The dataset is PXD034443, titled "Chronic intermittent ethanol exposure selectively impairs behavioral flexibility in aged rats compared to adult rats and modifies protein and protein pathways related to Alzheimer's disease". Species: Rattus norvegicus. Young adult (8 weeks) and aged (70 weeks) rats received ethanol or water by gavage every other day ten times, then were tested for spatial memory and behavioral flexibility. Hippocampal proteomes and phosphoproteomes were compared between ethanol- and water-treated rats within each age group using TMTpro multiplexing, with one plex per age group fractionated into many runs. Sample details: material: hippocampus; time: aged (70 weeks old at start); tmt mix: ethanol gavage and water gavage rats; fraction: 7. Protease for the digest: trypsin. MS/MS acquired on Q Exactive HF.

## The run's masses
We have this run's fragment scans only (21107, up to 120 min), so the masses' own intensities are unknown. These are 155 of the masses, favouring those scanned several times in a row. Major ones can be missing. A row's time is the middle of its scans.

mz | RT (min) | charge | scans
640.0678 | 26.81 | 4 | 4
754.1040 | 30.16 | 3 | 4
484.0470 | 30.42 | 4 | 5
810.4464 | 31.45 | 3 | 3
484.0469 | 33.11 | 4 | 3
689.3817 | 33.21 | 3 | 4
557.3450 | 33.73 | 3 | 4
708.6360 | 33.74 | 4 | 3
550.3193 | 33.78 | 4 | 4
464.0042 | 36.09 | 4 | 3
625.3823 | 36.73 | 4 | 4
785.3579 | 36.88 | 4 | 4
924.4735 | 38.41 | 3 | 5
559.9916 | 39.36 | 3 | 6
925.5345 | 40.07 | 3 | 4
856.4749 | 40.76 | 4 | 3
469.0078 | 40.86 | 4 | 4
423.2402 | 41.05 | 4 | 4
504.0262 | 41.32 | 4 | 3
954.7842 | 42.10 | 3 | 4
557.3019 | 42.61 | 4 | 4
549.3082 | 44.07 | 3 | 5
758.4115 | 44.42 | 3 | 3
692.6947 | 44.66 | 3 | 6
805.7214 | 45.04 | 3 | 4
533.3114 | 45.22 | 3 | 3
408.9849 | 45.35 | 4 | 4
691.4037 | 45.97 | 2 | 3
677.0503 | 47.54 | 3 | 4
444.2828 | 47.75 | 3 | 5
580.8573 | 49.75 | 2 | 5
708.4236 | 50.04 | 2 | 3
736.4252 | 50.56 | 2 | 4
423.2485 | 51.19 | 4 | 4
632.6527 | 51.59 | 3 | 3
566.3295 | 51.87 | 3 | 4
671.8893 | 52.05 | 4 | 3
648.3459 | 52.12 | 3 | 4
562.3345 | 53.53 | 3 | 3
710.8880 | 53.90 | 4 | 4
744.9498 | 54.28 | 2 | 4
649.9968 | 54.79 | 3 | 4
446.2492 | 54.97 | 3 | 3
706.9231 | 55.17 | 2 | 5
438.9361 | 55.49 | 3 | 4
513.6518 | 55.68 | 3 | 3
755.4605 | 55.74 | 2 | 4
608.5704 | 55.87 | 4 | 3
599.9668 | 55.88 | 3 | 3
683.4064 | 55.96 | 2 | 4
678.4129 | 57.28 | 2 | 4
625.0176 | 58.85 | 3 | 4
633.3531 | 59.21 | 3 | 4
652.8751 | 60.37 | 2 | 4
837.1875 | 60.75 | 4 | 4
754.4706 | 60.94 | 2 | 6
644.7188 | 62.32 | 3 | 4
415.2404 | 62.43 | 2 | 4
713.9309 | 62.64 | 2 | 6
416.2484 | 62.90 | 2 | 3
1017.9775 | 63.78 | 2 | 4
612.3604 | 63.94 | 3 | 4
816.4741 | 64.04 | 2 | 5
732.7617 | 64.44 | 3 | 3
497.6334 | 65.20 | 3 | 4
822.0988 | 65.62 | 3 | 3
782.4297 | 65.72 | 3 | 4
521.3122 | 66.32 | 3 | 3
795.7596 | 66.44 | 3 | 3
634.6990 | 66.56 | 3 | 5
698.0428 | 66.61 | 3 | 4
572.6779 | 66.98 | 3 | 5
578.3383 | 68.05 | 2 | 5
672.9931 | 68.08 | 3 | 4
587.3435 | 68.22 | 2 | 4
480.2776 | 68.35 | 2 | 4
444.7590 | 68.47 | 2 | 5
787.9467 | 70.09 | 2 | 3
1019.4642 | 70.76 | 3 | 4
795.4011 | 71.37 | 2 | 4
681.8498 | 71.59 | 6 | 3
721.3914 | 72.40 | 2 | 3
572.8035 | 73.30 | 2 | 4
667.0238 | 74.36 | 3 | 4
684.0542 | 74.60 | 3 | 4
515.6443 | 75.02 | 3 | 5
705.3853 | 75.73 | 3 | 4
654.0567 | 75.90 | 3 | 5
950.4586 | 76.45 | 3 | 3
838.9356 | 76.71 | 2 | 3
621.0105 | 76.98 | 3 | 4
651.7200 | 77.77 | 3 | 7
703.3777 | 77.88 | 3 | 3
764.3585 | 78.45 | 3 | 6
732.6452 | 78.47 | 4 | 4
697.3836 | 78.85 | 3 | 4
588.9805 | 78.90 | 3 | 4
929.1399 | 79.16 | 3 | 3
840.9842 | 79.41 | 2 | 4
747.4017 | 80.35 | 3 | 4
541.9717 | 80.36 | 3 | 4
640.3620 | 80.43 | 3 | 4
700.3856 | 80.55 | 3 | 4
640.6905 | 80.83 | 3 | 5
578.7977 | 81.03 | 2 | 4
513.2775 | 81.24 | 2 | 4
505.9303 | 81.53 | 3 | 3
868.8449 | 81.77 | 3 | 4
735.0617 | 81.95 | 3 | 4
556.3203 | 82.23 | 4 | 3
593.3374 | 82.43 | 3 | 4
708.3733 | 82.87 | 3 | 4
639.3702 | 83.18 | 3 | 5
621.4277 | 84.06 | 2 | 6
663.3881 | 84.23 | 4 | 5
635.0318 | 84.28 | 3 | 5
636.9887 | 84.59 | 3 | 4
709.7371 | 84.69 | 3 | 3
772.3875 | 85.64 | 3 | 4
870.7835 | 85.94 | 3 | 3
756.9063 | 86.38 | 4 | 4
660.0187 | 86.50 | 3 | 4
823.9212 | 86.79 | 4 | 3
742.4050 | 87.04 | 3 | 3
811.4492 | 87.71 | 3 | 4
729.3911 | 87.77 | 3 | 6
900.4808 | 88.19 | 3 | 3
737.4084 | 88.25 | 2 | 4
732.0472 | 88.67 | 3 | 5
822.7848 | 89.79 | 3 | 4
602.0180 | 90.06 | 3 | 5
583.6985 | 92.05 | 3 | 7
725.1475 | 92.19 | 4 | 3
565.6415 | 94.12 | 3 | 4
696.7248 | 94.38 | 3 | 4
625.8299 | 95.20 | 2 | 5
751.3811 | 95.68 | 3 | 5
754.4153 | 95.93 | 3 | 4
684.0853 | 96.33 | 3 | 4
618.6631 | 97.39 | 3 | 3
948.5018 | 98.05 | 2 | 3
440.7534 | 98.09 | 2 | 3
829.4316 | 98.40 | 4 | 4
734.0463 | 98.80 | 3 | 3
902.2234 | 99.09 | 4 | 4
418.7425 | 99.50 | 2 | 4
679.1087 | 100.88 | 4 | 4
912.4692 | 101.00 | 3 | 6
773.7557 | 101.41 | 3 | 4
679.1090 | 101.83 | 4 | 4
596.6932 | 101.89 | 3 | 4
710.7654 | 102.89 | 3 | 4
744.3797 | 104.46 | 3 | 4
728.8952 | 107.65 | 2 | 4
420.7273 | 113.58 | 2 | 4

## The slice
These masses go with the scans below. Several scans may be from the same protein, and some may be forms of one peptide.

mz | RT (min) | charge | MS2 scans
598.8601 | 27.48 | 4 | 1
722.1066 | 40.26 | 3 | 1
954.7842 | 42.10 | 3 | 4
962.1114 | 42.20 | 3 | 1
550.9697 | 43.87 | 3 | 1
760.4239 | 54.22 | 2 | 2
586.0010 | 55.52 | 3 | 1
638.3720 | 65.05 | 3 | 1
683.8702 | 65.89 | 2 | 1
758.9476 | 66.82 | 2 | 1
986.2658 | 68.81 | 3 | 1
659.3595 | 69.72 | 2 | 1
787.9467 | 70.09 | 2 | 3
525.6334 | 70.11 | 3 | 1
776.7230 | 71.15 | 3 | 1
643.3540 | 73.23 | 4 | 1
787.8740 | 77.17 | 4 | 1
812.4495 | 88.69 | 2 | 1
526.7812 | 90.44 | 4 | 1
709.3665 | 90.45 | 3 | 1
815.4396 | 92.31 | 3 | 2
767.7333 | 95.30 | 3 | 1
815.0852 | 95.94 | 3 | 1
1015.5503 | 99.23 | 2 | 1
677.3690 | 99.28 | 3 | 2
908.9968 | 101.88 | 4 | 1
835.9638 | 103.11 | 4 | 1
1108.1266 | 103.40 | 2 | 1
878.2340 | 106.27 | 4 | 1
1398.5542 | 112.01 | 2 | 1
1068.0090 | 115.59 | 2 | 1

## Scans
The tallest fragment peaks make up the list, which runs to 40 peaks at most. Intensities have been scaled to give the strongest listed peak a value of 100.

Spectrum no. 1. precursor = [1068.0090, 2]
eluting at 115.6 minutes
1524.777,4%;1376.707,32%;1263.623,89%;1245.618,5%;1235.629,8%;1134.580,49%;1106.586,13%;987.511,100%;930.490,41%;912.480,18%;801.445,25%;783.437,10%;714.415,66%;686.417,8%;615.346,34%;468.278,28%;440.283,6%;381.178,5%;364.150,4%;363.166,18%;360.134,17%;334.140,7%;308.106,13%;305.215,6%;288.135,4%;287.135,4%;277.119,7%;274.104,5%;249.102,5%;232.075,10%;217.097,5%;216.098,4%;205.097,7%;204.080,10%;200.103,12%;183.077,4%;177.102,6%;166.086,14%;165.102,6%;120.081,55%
Fragment matches: y1+ 166.086, y3+ 381.178, b1+ 468.278, b2+ 615.346, b3+ 714.415, b4+ 801.445, b5+ 930.490, b6+ 987.511, b7+ 1134.580, b8+ 1263.623, b9+ 1376.707, y3-H2O+ 363.166, y3-NH3+ 364.150, b4-H2O+ 783.437, b5-H2O+ 912.480, b8-H2O+ 1245.618, a1+ 440.283, a3+ 686.417, a7+ 1106.586, a8+ 1235.629, int GF-CO 177.102, int AQ 200.103, int C[Carbamidomethyl]A-CO 204.080, int GF 205.097, int QS 216.098, int C[Carbamidomethyl]A 232.075, int SEG 274.104, int FE 277.119, int AQS 287.135, int FC[Carbamidomethyl] 308.106, int EGF 334.140, int C[Carbamidomethyl]AQ 360.134, Imm-F 120.081, cleaved tag 305.215
Peptide matches:
* [TMTpro]-YFVSEGFELFC[Carbamidomethyl]AQSF (secure, 99%)

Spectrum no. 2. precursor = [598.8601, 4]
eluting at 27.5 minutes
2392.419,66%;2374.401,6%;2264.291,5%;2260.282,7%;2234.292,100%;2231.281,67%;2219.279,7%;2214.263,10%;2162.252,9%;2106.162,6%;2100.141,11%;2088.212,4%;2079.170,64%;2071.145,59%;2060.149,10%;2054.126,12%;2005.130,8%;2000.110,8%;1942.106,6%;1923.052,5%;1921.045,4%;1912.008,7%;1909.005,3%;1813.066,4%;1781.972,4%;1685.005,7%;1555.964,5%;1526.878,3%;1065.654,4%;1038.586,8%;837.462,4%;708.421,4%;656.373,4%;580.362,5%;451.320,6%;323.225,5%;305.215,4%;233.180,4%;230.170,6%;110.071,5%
Fragment matches: y1+ 451.320, y2+ 580.362, y3+ 708.421, y4+ 837.462, b5+ 1555.964, b6+ 1685.005, b7+ 1813.066, b8+ 1942.106, parent+ 2392.419, cleaved tag 305.215
Peptide matches:
* [TMTpro]-K[TMTpro]K[TMTpro]QEEEQEK[TMTpro] (probable, 90%)

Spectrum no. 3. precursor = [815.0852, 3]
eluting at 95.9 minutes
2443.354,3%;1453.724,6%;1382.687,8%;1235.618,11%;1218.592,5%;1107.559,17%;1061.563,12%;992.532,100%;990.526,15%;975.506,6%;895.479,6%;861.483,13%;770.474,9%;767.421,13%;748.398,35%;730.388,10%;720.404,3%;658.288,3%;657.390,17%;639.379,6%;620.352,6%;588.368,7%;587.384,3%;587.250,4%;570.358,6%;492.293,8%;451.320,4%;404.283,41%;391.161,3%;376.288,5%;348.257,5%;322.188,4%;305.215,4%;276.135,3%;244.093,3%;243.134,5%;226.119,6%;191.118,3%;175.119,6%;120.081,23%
Fragment matches: y1+ 175.119, y2+ 322.188, y4+ 492.293, y5+ 620.352, y6+ 767.421, y7+ 895.479, y8+ 992.532, y9+ 1107.559, y10+ 1235.618, y11+ 1382.687, y12+ 1453.724, b1+ 404.283, b3+ 588.368, b4+ 748.398, b5+ 861.483, b6+ 990.526, b7+ 1061.563, y8-NH3+ 975.506, y10-NH3+ 1218.592, b3-H2O+ 570.358, b4-H2O+ 730.388, a1+ 376.288, a4+ 720.404, int PQ 226.119, int LE 243.134, int QD 244.093, int FQ 276.135, int FQD 391.161, int PSC[Carbamidomethyl]LE 587.250, int PSC[Carbamidomethyl]LEA 658.288, Imm-F 120.081, cleaved tag 305.215
Peptide matches:
* [TMTpro]-VPSC[Carbamidomethyl]LEAFQDPQFQGLFR (secure, 99%)

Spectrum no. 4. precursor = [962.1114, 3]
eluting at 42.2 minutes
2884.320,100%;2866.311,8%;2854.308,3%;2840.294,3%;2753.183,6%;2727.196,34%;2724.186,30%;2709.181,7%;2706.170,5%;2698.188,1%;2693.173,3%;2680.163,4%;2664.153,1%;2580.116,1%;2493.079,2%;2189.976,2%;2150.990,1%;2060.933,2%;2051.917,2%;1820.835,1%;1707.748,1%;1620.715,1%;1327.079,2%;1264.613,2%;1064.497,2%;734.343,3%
Fragment matches: y8+ 734.343, y12+ 1064.497, y14+ 1264.613, y22+ 2060.933, y23+ 2189.976, y26+ 2493.079, b13+ 1620.715, b14+ 1707.748, b15+ 1820.835, b18+ 2051.917, b19+ 2150.990, parent+ 2884.320
Peptide matches:
* [TMTpro]-SSSEESATTTSPESISGSVPSSGSSGR + a sodium ion in place of a proton (+21.982 Da) (site open) (uncertain, 40%)

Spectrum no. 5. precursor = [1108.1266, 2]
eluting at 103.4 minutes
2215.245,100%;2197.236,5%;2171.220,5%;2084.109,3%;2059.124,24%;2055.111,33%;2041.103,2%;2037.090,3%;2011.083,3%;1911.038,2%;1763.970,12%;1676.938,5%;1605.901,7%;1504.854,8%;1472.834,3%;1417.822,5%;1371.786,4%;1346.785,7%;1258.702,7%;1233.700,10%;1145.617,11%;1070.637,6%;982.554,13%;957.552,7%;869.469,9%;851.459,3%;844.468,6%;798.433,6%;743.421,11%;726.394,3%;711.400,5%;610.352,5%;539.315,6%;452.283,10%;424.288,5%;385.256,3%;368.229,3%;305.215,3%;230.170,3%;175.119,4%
Fragment matches: y1+ 175.119, y3+ 385.256, y6+ 743.421, y7+ 844.468, y8+ 957.552, y9+ 1070.637, y10+ 1233.700, y11+ 1346.785, y12+ 1417.822, y13+ 1504.854, y14+ 1605.901, y15+ 1676.938, y16+ 1763.970, b1+ 452.283, b2+ 539.315, b3+ 610.352, b4+ 711.400, b5+ 798.433, b6+ 869.469, b7+ 982.554, b8+ 1145.617, b9+ 1258.702, b10+ 1371.786, b11+ 1472.834, y3-NH3+ 368.229, y6-NH3+ 726.394, b6-H2O+ 851.459, b15-NH3+ 1911.038, a1+ 424.288, parent+ 2215.245, cleaved tag 305.215
Peptide matches:
* [TMTpro]-FSATSALYILTPFNPIR (favoured, 70%)
* [TMTpro]-FSATSALYILTPFNPLR (outside chance, 30%)

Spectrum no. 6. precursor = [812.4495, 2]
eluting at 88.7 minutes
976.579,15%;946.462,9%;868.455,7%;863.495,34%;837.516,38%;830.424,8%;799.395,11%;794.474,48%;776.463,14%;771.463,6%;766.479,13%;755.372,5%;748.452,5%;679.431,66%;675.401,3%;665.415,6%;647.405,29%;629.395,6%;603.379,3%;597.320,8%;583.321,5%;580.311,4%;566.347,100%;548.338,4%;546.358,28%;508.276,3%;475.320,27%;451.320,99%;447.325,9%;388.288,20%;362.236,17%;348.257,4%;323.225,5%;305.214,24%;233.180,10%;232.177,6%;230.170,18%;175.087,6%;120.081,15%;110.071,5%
Fragment matches: y1+ 451.320, y2+ 566.347, y3+ 679.431, y4+ 830.424, b1+ 362.236, b2+ 475.320, b3+ 546.358, b4+ 647.405, b5+ 794.474, y2-H2O+ 548.338, b4-H2O+ 629.395, b5-H2O+ 776.463, a2+ 447.325, a5+ 766.479, Imm-F 120.081, cleaved tag 305.214
Peptide matches:
* [TMTpro]-GLATFC[Trioxidation]LDK[TMTpro] (probable, 90%)

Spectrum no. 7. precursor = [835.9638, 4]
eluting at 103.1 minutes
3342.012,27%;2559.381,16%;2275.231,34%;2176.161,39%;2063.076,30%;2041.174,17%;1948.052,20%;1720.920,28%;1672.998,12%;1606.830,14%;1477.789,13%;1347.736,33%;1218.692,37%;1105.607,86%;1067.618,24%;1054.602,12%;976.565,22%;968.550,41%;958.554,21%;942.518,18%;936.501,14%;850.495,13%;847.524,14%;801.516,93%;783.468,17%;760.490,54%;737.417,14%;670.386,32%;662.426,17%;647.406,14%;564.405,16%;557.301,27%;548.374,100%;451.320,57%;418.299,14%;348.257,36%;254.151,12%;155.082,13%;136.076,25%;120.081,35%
Fragment matches: y12+ 1477.789, y13+ 1606.830, b2+ 557.301, b3+ 670.386, b4+ 783.468, b6+ 968.550, b7+ 1067.618
Peptide matches:
* [TMTpro]-HDLIGQVVLDNLLELAEQPPDRPLWR (probable, 90%)
Probable second peptide in the scan: [TMTpro]-LGTAISEEIEFIVPGVPK[TMTpro]/3 at m/z 836.49, with y1+ 451.320, y2+ 548.374, b4+ 647.406, b5+ 760.490, y5+ 801.516, b6+ 847.524, b7+ 976.565, b8+ 1105.607, b9+ 1218.692, b10+ 1347.736

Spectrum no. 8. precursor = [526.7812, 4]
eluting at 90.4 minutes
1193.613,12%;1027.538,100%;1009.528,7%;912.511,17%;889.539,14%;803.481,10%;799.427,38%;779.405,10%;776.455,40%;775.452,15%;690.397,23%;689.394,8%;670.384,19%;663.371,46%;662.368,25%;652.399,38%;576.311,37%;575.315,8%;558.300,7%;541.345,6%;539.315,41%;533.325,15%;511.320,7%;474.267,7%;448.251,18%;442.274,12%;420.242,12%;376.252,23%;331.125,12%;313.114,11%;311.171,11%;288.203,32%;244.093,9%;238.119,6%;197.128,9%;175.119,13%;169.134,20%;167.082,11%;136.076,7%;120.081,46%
Fragment matches: y1+ 175.119, y2+ 288.203, y4+ 474.267, y5+ 575.315, y7+ 779.405, b1+ 376.252, b2+ 539.315, b3+ 652.399, a2+ 511.320, int PVN 311.171, int NES-H2O 313.114, int NES 331.125, Imm-F 120.081, Imm-Y 136.076
Peptide matches:
* [TMTpro]-AYLPVNESFGFTADLR (secure, 99%)
Probable second peptide in the scan: [TMTpro]-DLELLIQTATR/3 at m/z 526.31, with y4+ 448.251, b2+ 533.325, y5+ 576.311, b3+ 662.368, y6+ 689.394, b4+ 775.452

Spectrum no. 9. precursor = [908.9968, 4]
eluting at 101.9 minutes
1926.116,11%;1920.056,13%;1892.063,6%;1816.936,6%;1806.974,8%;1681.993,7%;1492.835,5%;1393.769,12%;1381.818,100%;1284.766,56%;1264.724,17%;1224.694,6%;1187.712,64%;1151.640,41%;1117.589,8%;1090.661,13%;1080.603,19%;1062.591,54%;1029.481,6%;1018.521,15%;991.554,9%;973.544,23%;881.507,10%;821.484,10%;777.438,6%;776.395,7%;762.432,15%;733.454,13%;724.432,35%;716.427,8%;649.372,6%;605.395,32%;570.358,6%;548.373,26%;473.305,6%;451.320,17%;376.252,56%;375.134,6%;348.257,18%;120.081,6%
Fragment matches: y1+ 451.320, y2+ 548.373, y3+ 605.395, y4+ 733.454, y7+ 1090.661, y8+ 1187.712, y9+ 1284.766, y10+ 1381.818, b1+ 376.252, b2+ 473.305, b3+ 570.358, b5+ 724.432, b6+ 821.484, b9+ 1080.603, b10+ 1151.640, b11+ 1264.724, b12+ 1393.769, b13+ 1492.835, y4-NH3+ 716.427, b8-H2O+ 991.554, b9-H2O+ 1062.591, a1+ 348.257, int MQD 375.134, int PPPPFI 649.372, Imm-F 120.081
Peptide matches:
* [TMTpro]-APPPGPSTAALEVMQDLSANPPPPFIQGPK[TMTpro] (secure, 99%)

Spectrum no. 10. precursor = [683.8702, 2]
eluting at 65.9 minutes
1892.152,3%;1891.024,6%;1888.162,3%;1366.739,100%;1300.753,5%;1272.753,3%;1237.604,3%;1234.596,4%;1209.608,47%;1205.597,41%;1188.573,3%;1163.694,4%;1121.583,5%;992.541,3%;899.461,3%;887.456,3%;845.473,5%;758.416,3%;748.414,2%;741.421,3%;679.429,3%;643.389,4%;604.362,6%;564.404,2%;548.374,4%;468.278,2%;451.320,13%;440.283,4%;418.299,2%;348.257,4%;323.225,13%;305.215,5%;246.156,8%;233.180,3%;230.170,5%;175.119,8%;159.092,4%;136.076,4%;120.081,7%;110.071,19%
Fragment matches: y1+ 175.119, y2+ 246.156, y7+ 899.461, b1+ 468.278, b4+ 845.473, b5+ 992.541, b6+ 1121.583, a1+ 440.283, parent+ 1366.739, Imm-F 120.081, Imm-Y 136.076, cleaved tag 305.215
Peptide matches:
* [TMTpro]-YTIYFEAR (probable, 90%)

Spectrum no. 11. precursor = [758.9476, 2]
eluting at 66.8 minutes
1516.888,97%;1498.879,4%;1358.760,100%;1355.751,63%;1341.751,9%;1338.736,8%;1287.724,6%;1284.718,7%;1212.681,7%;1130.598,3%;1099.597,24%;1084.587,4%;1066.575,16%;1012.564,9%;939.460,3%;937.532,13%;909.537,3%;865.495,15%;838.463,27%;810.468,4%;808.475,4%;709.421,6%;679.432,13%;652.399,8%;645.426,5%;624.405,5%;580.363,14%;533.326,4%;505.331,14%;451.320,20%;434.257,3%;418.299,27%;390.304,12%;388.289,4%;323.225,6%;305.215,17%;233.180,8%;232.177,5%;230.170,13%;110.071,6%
Fragment matches: y1+ 451.320, y2+ 580.363, y7+ 1099.597, b1+ 418.299, b4+ 709.421, b6+ 937.532, b7+ 1066.575, a1+ 390.304, a6+ 909.537, parent+ 1516.888, cleaved tag 305.215
Peptide matches:
* [TMTpro]-LGSFVEEK[TMTpro] (uncertain, 40%)
* [TMTpro]-GLSFEVEK[TMTpro] (outside chance, 20%)
* [TMTpro]-GLSFVEEK[TMTpro] (outside chance, 10%)

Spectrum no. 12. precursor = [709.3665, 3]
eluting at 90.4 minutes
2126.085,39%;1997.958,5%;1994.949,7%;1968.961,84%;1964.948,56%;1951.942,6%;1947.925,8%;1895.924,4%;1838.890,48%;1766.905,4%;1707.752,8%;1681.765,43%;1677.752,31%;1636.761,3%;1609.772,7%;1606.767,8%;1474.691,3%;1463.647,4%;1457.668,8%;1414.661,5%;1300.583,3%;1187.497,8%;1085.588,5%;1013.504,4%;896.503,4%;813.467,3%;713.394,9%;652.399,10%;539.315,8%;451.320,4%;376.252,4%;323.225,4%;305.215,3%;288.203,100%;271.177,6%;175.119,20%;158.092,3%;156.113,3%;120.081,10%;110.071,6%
Fragment matches: y1+ 175.119, y2+ 288.203, y9+ 1013.504, y13+ 1474.691, b1+ 376.252, b2+ 539.315, b3+ 652.399, b14+ 1838.890, y1-NH3+ 158.092, y2-NH3+ 271.177, y13-NH3+ 1457.668, parent+ 2126.085, Imm-F 120.081, cleaved tag 305.215
Peptide matches:
* [TMTpro]-AYLPVNESFGFTADLR and a sodium ion in place of a proton (+21.982 Da), position not fixed by the fragments (uncertain, 40%)

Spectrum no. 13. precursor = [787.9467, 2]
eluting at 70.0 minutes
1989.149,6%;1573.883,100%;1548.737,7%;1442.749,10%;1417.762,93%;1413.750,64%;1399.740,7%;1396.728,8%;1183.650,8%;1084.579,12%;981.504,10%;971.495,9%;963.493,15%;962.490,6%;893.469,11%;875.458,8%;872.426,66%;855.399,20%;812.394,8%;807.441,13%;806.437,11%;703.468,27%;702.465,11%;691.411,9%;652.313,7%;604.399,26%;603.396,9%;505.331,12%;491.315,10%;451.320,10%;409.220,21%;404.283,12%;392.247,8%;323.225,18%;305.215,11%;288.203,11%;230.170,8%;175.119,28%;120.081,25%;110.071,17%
Fragment matches: y1+ 175.119, y3+ 409.220, y8+ 872.426, y9+ 971.495, y10+ 1084.579, y11+ 1183.650, b1+ 392.247, b2+ 491.315, b3+ 604.399, b4+ 703.468, y8-NH3+ 855.399, Imm-F 120.081, cleaved tag 305.215
Peptide matches:
* [TMTpro]-SVLVPPGPDSFR (secure, 99%)

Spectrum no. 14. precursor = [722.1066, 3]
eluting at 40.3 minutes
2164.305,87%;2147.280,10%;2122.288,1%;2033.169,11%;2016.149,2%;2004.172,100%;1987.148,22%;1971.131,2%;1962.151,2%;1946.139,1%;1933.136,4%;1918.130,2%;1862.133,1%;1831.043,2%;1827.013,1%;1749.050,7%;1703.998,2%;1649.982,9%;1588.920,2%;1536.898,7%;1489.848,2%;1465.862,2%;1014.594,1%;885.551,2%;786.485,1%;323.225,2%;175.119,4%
Fragment matches: y1+ 175.119, y7+ 786.485, y8+ 885.551, y9+ 1014.594, y12+ 1703.998, b7+ 1465.862, b8+ 1536.898, b9+ 1649.982, b10+ 1749.050, b11+ 1862.133, parent+ 2164.305
Peptide matches:
* [TMTpro]-RK[TMTpro]QEEVSAIVIQR (favoured, 80%)
* [TMTpro]-RK[TMTpro]QEEVSAVIIQR (outside chance, 10%)

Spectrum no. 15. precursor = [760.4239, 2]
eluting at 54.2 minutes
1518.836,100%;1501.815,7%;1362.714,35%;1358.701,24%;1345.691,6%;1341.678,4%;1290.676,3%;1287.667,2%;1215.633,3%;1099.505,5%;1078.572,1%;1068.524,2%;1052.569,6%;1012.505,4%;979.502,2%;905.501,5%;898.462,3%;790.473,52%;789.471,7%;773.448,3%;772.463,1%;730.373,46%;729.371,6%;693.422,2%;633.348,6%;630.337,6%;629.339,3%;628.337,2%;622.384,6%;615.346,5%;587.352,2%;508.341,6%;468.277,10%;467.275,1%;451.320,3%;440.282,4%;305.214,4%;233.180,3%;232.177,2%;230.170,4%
Fragment matches: y1+ 451.320, y2+ 508.341, y3+ 622.384, y4+ 693.422, y5+ 790.473, y6+ 905.501, y7+ 1052.569, b1+ 468.277, b2+ 615.346, b3+ 730.373, b5+ 898.462, b6+ 1012.505, y5-NH3+ 773.448, a1+ 440.282, a2+ 587.352, cleaved tag 305.214
Peptide matches:
* [TMTpro]-YFDPANGK[TMTpro] (secure, 99%)

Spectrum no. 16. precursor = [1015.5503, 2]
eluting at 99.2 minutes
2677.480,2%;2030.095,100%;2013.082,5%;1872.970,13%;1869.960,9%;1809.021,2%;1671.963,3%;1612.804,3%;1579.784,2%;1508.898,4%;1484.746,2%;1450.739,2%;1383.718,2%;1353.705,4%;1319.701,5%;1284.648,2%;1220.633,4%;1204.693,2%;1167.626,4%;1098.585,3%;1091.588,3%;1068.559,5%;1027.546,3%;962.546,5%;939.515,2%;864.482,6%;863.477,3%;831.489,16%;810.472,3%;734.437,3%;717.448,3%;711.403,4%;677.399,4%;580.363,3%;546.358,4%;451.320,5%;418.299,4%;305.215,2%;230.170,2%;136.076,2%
Fragment matches: y1+ 451.320, y2+ 580.363, y3+ 711.403, y4+ 810.472, y5+ 939.515, y6+ 1068.559, y7+ 1167.626, y8+ 1353.705, y9+ 1484.746, y10+ 1612.804, b1+ 418.299, b2+ 546.358, b3+ 677.399, b4+ 863.477, b5+ 962.546, b6+ 1091.588, b7+ 1220.633, b8+ 1319.701, b9+ 1450.739, b10+ 1579.784, parent+ 2030.095, cleaved tag 305.215
Peptide matches:
* [TMTpro]-LQMWVEEVMEK[TMTpro] (secure, 99%)

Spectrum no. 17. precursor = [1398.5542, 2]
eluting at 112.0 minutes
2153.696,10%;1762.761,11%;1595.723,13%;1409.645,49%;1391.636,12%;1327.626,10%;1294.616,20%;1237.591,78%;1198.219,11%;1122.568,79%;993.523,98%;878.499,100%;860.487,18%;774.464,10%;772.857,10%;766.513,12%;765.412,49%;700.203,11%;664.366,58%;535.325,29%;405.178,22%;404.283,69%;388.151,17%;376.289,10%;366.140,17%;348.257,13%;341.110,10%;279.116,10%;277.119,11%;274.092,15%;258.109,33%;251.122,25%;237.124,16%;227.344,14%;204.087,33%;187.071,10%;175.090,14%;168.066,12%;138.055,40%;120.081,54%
Fragment matches: no ion series assigned
Peptide matches: no confident match

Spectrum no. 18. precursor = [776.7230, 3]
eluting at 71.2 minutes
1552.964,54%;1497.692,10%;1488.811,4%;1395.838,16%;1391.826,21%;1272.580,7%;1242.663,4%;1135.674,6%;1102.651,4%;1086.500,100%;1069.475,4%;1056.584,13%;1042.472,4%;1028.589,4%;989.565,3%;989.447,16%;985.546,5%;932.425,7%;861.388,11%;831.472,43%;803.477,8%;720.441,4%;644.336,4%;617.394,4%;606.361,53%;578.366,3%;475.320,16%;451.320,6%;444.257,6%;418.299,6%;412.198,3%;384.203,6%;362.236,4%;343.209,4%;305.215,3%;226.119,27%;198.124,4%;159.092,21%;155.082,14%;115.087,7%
Fragment matches: y3+ 343.209, y4+ 444.257, y6+ 644.336, y8+ 861.388, y9+ 932.425, y10+ 989.447, y11+ 1086.500, y12+ 1272.580, y15+ 1497.692, b1+ 362.236, b2+ 475.320, b3+ 606.361, b5+ 831.472, b7+ 985.546, b8+ 1056.584, b9+ 1242.663, y11-NH3+ 1069.475, a3+ 578.366, a5+ 803.477, a8+ 1028.589, int PG 155.082, int PQ-CO 198.124, int PQ 226.119, int PGAW 412.198, Imm-W 159.092, cleaved tag 305.215
Peptide matches:
* [TMTpro]-GIMPQPGAWPGAGC[Carbamidomethyl]AETPAR (secure, 99%)

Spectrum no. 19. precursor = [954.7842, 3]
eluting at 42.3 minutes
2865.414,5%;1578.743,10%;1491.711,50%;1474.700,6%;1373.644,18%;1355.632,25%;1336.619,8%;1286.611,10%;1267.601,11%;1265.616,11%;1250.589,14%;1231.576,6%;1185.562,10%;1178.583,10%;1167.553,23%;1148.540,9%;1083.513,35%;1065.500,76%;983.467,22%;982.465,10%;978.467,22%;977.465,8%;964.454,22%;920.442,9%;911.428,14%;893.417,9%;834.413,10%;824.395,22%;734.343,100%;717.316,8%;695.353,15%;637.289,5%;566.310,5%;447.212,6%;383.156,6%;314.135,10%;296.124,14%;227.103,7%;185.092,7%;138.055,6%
Fragment matches: y7+ 637.289, y8+ 734.343, y10+ 920.442, y11+ 977.465, b3+ 566.310, b4+ 695.353, b5+ 824.395, b6+ 911.428, b7+ 982.465, b8+ 1083.513, y8-NH3+ 717.316, b6-H2O+ 893.417, b7-H2O+ 964.454, b8-H2O+ 1065.500, b10-H2O+ 1267.601, int SP 185.092, int PE 227.103, int SPE-H2O 296.124, int SPE 314.135
Peptide matches:
* [TMTpro]-SSSEESATTTSPESISGSVPSSGSSGR (probable, 90%)

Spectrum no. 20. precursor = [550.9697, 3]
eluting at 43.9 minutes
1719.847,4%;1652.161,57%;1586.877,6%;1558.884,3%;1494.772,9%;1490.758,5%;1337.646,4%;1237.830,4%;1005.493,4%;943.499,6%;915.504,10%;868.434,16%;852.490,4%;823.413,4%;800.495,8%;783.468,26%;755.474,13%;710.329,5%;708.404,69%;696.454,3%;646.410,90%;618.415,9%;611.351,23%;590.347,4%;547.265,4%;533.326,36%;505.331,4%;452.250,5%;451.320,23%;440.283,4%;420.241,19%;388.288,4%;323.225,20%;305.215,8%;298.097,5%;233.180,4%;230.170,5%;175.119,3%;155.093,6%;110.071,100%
Fragment matches: y1+ 451.320, y2+ 611.351, y3+ 708.404, y4+ 868.434, y5+ 1005.493, b1+ 420.241, b2+ 533.326, b3+ 646.410, b4+ 783.468, b5+ 943.499, a2+ 505.331, a3+ 618.415, a4+ 755.474, a5+ 915.504, int HC[Carbamidomethyl] 298.097, Imm-H 110.071, cleaved tag 305.215
Peptide matches:
* [TMTpro]-DLLHC[Carbamidomethyl]PC[Carbamidomethyl]K[TMTpro] (secure, 99%)

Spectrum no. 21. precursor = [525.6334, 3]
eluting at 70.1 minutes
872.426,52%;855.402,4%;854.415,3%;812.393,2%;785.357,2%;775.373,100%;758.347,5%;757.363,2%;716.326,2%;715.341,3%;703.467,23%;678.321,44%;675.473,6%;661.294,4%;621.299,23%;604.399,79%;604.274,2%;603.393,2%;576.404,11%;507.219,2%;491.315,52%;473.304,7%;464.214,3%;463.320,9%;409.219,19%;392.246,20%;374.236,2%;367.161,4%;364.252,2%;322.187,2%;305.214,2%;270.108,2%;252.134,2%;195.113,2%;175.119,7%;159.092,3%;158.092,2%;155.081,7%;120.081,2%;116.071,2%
The same neutral mass as scan 13, in a different charge state and at about the same time. Shared peaks include scan 13's b1+, b2+, b3+, b4+, y1+, y3+ and y8+.
Fragment matches: y1+ 175.119, y2+ 322.187, y3+ 409.219, y5+ 621.299, y6+ 678.321, y7+ 775.373, y8+ 872.426, b1+ 392.246, b2+ 491.315, b3+ 604.399, b4+ 703.467, y1-NH3+ 158.092, y4-NH3+ 507.219, y5-NH3+ 604.274, y6-NH3+ 661.294, y7-H2O+ 757.363, y7-NH3+ 758.347, y8-H2O+ 854.415, y8-NH3+ 855.402, b2-H2O+ 473.304, a1+ 364.252, a2+ 463.320, a3+ 576.404, a4+ 675.473, int PG 155.081, int PP 195.113, int PPG 252.134, int GPD 270.108, int PGPD 367.161, int PPGPD 464.214, Imm-F 120.081, cleaved tag 305.214
Peptide matches:
* [TMTpro]-SVLVPPGPDSFR (secure, 99%)

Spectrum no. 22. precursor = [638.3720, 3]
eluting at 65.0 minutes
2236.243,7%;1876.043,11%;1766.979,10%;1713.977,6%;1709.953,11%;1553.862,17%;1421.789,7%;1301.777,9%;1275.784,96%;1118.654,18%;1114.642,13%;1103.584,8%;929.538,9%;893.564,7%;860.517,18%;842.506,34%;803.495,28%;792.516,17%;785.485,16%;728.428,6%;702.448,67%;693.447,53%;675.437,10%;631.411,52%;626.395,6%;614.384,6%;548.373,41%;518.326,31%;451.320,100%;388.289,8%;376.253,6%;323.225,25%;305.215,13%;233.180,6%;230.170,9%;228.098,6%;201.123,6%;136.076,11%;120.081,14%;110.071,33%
Fragment matches: y1+ 451.320, y3+ 693.447, y4+ 792.516, y5+ 893.564, b1+ 376.253, b3+ 518.326, b4+ 631.411, b5+ 702.448, b6+ 803.495, b7+ 860.517, y3-H2O+ 675.437, b6-H2O+ 785.485, b7-H2O+ 842.506, b9-H2O+ 1103.584, int TV 201.123, cleaved tag 305.215
Peptide matches:
* [TMTpro]-AAALATGC[Carbamidomethyl]TVEIK[TMTpro] (secure, 99%)

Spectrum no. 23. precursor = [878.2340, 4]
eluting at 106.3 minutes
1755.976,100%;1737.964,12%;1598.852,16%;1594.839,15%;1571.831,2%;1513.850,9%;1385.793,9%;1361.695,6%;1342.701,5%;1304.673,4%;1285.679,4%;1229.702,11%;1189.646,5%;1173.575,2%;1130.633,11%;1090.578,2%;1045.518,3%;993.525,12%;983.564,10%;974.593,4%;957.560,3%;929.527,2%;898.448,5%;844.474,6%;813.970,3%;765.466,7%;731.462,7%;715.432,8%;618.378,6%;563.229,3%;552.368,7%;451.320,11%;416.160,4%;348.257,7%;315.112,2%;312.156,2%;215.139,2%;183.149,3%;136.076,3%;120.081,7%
Fragment matches: y1+ 451.320, y2+ 552.368, y3+ 715.432, y4+ 844.474, y5+ 957.560, y8+ 1285.679, y9+ 1342.701, b3+ 618.378, b4+ 731.462, b6+ 993.525, b7+ 1090.578, b8+ 1189.646, b9+ 1304.673, b10+ 1361.695, b12+ 1571.831, b6-CH4SO+ 929.527, int DPV 312.156, int GPC[Carbamidomethyl] 315.112, Imm-Y 136.076
Peptide matches:
* [TMTpro]-EALLM[Oxidation]DPVDGPILASLLVGPC[Carbamidomethyl]ALEYTK[TMTpro] (secure, 99%)

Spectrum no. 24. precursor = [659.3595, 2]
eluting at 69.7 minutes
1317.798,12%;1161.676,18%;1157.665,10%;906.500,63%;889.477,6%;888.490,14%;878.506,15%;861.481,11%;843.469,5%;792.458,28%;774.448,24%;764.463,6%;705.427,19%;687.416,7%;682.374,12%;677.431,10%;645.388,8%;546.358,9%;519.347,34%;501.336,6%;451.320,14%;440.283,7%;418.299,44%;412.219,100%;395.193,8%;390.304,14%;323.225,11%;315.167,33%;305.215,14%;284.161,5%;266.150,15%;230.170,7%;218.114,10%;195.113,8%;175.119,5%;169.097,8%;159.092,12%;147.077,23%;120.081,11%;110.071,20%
Fragment matches: y1+ 147.077, y2+ 218.114, y3+ 315.167, y4+ 412.219, b1+ 418.299, b2+ 519.347, b3+ 705.427, b4+ 792.458, b5+ 906.500, y4-NH3+ 395.193, b2-H2O+ 501.336, b3-H2O+ 687.416, b4-H2O+ 774.448, b5-H2O+ 888.490, b5-NH3+ 889.477, a1+ 390.304, a3+ 677.431, a4+ 764.463, a5+ 878.506, int PA 169.097, int PP 195.113, int PPA 266.150, Imm-W 159.092, cleaved tag 305.215
Peptide matches:
* [TMTpro]-ITWSNPPAQ (secure, 99%)

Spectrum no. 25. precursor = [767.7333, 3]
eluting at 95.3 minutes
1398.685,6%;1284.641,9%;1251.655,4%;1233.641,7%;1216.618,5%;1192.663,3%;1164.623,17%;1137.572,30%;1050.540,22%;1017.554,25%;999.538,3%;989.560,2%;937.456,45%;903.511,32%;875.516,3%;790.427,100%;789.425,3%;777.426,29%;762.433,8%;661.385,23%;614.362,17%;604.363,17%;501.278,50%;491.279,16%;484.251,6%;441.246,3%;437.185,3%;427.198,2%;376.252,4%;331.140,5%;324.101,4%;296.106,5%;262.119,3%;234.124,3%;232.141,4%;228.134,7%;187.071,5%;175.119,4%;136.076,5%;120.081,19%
Fragment matches: y1+ 175.119, y2+ 232.141, y5+ 501.278, y6+ 614.362, y7+ 777.426, y8+ 937.456, y9+ 1050.540, y10+ 1137.572, y11+ 1284.641, y12+ 1398.685, b1+ 376.252, b2+ 491.279, b3+ 604.363, b4+ 661.385, b5+ 790.427, b6+ 903.511, b7+ 1017.554, b8+ 1164.623, b9+ 1251.655, y5-NH3+ 484.251, b7-H2O+ 999.538, b9-H2O+ 1233.641, a5+ 762.433, a6+ 875.516, a7+ 989.560, int GE 187.071, int LN 228.134, int NF-CO 234.124, int NF 262.119, int C[Carbamidomethyl]Y-CO 296.106, int C[Carbamidomethyl]Y 324.101, int LC[Carbamidomethyl]Y 437.185, Imm-F 120.081, Imm-Y 136.076
Peptide matches:
* [TMTpro]-ADLGELNFSLC[Carbamidomethyl]YLPTAGR (secure, 99%)

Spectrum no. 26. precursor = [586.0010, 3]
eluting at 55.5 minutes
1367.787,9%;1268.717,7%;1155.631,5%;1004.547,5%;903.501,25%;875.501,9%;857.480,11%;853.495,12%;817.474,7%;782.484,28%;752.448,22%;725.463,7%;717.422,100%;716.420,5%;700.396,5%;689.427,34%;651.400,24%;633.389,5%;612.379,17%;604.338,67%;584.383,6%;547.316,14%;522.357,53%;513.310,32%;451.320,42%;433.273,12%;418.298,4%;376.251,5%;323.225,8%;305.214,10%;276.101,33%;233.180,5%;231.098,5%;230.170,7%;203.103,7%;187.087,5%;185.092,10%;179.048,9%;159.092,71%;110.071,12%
Fragment matches: y1+ 451.320, y2+ 522.357, y3+ 651.400, y4+ 752.448, y5+ 853.495, b1+ 433.273, b2+ 547.316, b3+ 604.338, b4+ 717.422, b5+ 903.501, b6+ 1004.547, y3-H2O+ 633.389, b4-NH3+ 700.396, a4+ 689.427, a5+ 875.501, int TT-H2O 185.092, int TT 203.103, int TE 231.098, Imm-W 159.092, cleaved tag 305.214
Peptide matches:
* [TMTpro]-QNGLWTTEAK[TMTpro] (secure, 99%)

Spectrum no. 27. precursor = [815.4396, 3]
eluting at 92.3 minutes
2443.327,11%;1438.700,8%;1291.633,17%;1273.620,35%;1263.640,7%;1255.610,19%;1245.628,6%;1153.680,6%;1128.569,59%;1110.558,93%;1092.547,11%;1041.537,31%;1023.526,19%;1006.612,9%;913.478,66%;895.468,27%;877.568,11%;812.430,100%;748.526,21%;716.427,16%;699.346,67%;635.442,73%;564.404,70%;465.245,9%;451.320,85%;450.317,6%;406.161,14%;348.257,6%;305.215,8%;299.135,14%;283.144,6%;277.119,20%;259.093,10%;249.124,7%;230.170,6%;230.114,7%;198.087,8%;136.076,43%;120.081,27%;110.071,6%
Fragment matches: y1+ 451.320, y2+ 564.404, y3+ 635.442, y4+ 748.526, y5+ 877.568, y6+ 1006.612, y7+ 1153.680, b1+ 465.245, b3+ 699.346, b4+ 812.430, b5+ 913.478, b6+ 1041.537, b7+ 1128.569, b8+ 1291.633, b9+ 1438.700, b5-H2O+ 895.468, b6-H2O+ 1023.526, b7-H2O+ 1110.558, b8-H2O+ 1273.620, a8+ 1263.640, int TQ 230.114, int FE-CO 249.124, int EE 259.093, int FE 277.119, int FEE 406.161, Imm-F 120.081, Imm-Y 136.076, cleaved tag 305.215
Peptide matches:
* [TMTpro]-C[Carbamidomethyl]YALTQSYFEEIALK[TMTpro] (secure, 99%)

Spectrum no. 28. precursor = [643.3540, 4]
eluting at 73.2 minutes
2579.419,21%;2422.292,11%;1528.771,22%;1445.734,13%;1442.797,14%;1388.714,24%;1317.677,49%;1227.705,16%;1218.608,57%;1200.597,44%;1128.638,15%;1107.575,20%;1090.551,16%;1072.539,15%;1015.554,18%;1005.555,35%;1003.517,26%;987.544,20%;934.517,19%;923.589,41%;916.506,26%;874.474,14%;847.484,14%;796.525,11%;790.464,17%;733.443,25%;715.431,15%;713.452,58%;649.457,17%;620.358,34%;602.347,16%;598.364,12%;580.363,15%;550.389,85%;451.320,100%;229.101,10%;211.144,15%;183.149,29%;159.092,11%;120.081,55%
Fragment matches: y1+ 451.320, y2+ 550.389, y3+ 649.457, y4+ 796.525, b3+ 598.364, b5+ 874.474, b6+ 1003.517, b7+ 1090.551, b8+ 1218.608, b9+ 1317.677, b10+ 1388.714, b11+ 1445.734, b7-H2O+ 1072.539, b8-H2O+ 1200.597, b12-H2O+ 1528.771, int PM 229.101, Imm-F 120.081
Peptide matches:
* [TMTpro]-GHVFEESQVAGTPMFVVK[TMTpro] (secure, 99%)

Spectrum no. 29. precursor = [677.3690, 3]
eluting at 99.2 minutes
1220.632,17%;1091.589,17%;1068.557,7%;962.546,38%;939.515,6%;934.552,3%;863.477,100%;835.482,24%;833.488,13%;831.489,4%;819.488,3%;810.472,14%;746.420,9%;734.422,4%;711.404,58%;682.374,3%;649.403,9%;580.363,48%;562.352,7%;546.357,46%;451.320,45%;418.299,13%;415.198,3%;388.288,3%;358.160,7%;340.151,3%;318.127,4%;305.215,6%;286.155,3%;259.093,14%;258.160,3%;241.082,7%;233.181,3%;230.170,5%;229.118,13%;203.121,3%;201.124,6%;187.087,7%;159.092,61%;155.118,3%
Same neutral mass as scan 16, at another charge and at about the same time. The peaks in common include scan 16's b6+, b7+, y1+, y2+, y3+, y4+, y5+ and y6+.
Fragment matches: y1+ 451.320, y2+ 580.363, y3+ 711.404, y4+ 810.472, y5+ 939.515, y6+ 1068.557, b1+ 418.299, b2+ 546.357, b4+ 863.477, b5+ 962.546, b6+ 1091.589, b7+ 1220.632, y2-H2O+ 562.352, a3+ 649.403, a4+ 835.482, a5+ 934.552, int VE-CO 201.124, int VE 229.118, int EE-H2O 241.082, int WV-CO 258.160, int EE 259.093, int WV 286.155, int MW 318.127, int VEE-H2O 340.151, int VEE 358.160, int WVE 415.198, Imm-W 159.092, cleaved tag 305.215
Peptide matches:
* [TMTpro]-LQMWVEEVMEK[TMTpro] (secure, 99%)

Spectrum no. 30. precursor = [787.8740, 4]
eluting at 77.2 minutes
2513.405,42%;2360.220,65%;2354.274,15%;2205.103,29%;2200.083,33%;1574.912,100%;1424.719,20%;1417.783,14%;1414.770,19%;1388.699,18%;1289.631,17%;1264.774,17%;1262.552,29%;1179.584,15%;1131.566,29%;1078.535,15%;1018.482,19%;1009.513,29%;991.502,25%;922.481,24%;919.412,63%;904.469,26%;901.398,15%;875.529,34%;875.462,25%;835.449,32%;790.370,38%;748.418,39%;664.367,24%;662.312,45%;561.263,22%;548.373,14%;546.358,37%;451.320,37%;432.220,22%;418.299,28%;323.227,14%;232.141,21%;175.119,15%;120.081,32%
Fragment matches: y1+ 175.119, y2+ 232.141, y4+ 432.220, y5+ 561.263, y6+ 662.312, y7+ 790.370, y8+ 919.412, y9+ 1018.482, y11+ 1262.552, b1+ 418.299, b2+ 546.358, b4+ 748.418, b5+ 835.449, b6+ 922.481, b7+ 1009.513, b11+ 1424.719, y8-H2O+ 901.398, b6-H2O+ 904.469, b7-H2O+ 991.502, b8-H2O+ 1078.535, b9-H2O+ 1179.584, Imm-F 120.081
Peptide matches:
* [TMTpro]-LQSDSSSSTQVFESVDEVEQTEAEGR (secure, 99%)

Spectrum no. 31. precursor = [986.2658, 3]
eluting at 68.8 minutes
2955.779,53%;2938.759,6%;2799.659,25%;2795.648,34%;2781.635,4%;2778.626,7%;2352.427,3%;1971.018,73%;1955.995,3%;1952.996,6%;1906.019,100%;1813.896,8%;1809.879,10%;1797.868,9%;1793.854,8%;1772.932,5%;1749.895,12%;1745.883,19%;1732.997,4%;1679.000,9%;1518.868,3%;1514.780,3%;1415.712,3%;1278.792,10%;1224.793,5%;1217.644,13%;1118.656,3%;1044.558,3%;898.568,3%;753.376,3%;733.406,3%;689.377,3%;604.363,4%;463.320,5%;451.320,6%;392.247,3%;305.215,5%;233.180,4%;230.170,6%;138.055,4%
Fragment matches: y1+ 451.320, y5+ 1224.793, y9+ 1679.000, b3+ 604.363, b4+ 733.406, b6+ 1278.792, b10+ 1732.997, cleaved tag 305.215
Peptide matches:
* [TMTpro]-ALDEIK[TMTpro]PLEDLNNK[TMTpro]K[TMTpro] (probable, 90%)

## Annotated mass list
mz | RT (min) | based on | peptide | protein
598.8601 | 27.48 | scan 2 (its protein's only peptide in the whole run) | [TMTpro]-K[TMTpro]K[TMTpro]QEEEQEK[TMTpro] | Rtf1 (rests on one peptide)
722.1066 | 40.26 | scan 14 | [TMTpro]-RK[TMTpro]QEEVSAIVIQR (uncertain) | Scn2a, if the peptide is right
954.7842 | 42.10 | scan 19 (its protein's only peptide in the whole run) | [TMTpro]-SSSEESATTTSPESISGSVPSSGSSGR | Rad23a (rests on one peptide)
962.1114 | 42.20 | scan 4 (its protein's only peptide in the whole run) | [TMTpro]-SSSEESATTTSPESISGSVPSSGSSGR with a sodium ion in place of a proton (+21.982 Da) (unlocalised) (only a guess) | Rad23a, if the peptide is right (rests on one peptide)
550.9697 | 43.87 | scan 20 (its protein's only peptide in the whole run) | [TMTpro]-DLLHC[Carbamidomethyl]PC[Carbamidomethyl]K[TMTpro] | Atg5 (rests on one peptide)
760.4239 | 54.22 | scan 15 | [TMTpro]-YFDPANGK[TMTpro] | Eef2
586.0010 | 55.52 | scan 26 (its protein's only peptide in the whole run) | [TMTpro]-QNGLWTTEAK[TMTpro] | Baalc (rests on one peptide)
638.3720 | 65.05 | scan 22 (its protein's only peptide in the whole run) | [TMTpro]-AAALATGC[Carbamidomethyl]TVEIK[TMTpro] | Pm20d2 (rests on one peptide)
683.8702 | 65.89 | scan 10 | [TMTpro]-YTIYFEAR | Lama2
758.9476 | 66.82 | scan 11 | [TMTpro]-LGSFVEEK[TMTpro] (only a guess) | -
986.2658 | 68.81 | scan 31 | [TMTpro]-ALDEIK[TMTpro]PLEDLNNK[TMTpro]K[TMTpro] | Scn2a
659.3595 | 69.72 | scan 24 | [TMTpro]-ITWSNPPAQ | Got1
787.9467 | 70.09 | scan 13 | [TMTpro]-SVLVPPGPDSFR | Scn2a
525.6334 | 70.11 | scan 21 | [TMTpro]-SVLVPPGPDSFR | Scn2a
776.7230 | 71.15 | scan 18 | [TMTpro]-GIMPQPGAWPGAGC[Carbamidomethyl]AETPAR | Otulin
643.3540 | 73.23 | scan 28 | [TMTpro]-GHVFEESQVAGTPMFVVK[TMTpro] | Eef2
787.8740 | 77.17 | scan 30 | [TMTpro]-LQSDSSSSTQVFESVDEVEQTEAEGR | RUN and TBC1 domain containing 2 (Predicted) (A6J237)
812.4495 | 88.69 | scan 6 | [TMTpro]-GLATFC[Trioxidation]LDK[TMTpro] | Pgrmc2 (or a close relative)
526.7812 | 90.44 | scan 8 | [TMTpro]-AYLPVNESFGFTADLR | Eef2
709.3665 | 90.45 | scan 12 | [TMTpro]-AYLPVNESFGFTADLR and a sodium ion in place of a proton (+21.982 Da), position not fixed by the fragments (only a guess) | Eef2, if the peptide is right
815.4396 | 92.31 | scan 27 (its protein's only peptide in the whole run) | [TMTpro]-C[Carbamidomethyl]YALTQSYFEEIALK[TMTpro] | Vps18 (rests on one peptide)
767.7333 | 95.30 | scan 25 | [TMTpro]-ADLGELNFSLC[Carbamidomethyl]YLPTAGR | Syt3
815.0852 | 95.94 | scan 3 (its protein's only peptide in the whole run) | [TMTpro]-VPSC[Carbamidomethyl]LEAFQDPQFQGLFR | Adaptor related protein complex 5 subunit zeta 1 (A0ABK0LWU2) (rests on one peptide)
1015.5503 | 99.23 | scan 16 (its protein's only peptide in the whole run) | [TMTpro]-LQMWVEEVMEK[TMTpro] | Pcyox1l (rests on one peptide)
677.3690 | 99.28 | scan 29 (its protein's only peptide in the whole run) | [TMTpro]-LQMWVEEVMEK[TMTpro] | Pcyox1l (rests on one peptide)
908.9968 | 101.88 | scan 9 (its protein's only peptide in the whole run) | [TMTpro]-APPPGPSTAALEVMQDLSANPPPPFIQGPK[TMTpro] | C1ql2 (rests on one peptide)
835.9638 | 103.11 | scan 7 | [TMTpro]-HDLIGQVVLDNLLELAEQPPDRPLWR | Syt3
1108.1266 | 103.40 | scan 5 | [TMTpro]-FSATSALYILTPFNPIR (I or L uncertain) | Scn2a (or a close relative)
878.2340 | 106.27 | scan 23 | [TMTpro]-EALLM[Oxidation]DPVDGPILASLLVGPC[Carbamidomethyl]ALEYTK[TMTpro] | RUN and TBC1 domain containing 2 (Predicted) (A6J237)
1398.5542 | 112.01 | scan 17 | no label | -
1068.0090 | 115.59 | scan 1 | [TMTpro]-YFVSEGFELFC[Carbamidomethyl]AQSF | Got1

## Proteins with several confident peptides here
- Scans 1 and 24: 2 peptides of Aspartate aminotransferase, cytoplasmic (Got1, P13221). These scans cover residues 243-257 and 294-302 of its 413 residues.
- Scans 5, 13, 21 and 31: 3 peptides of Sodium channel protein type 2 subunit alpha (Scn2a, P04775). These scans cover residues 4-15, 103-119 and 1035-1049 of its 2005 residues. 1 of the peptides could also come from a close relative. Scan 14 may belong here too.
- Scans 7 and 25: 2 peptides of Synaptotagmin III, isoform CRA_a (Syt3, A6JAN7). These scans cover residues 393-418 and 428-445 of its 588 residues.
- Scans 8, 15 and 28: 3 peptides of Elongation factor 2 (Eef2, P05197). These scans cover residues 265-272 and 768-801 of its 858 residues. Scan 12 may belong here too.
- Scans 23 and 30: 2 peptides of RUN and TBC1 domain containing 2 (Predicted) (Rutbc2_predicted, A6J237). These scans cover residues 133-159 and 640-665 of its 923 residues.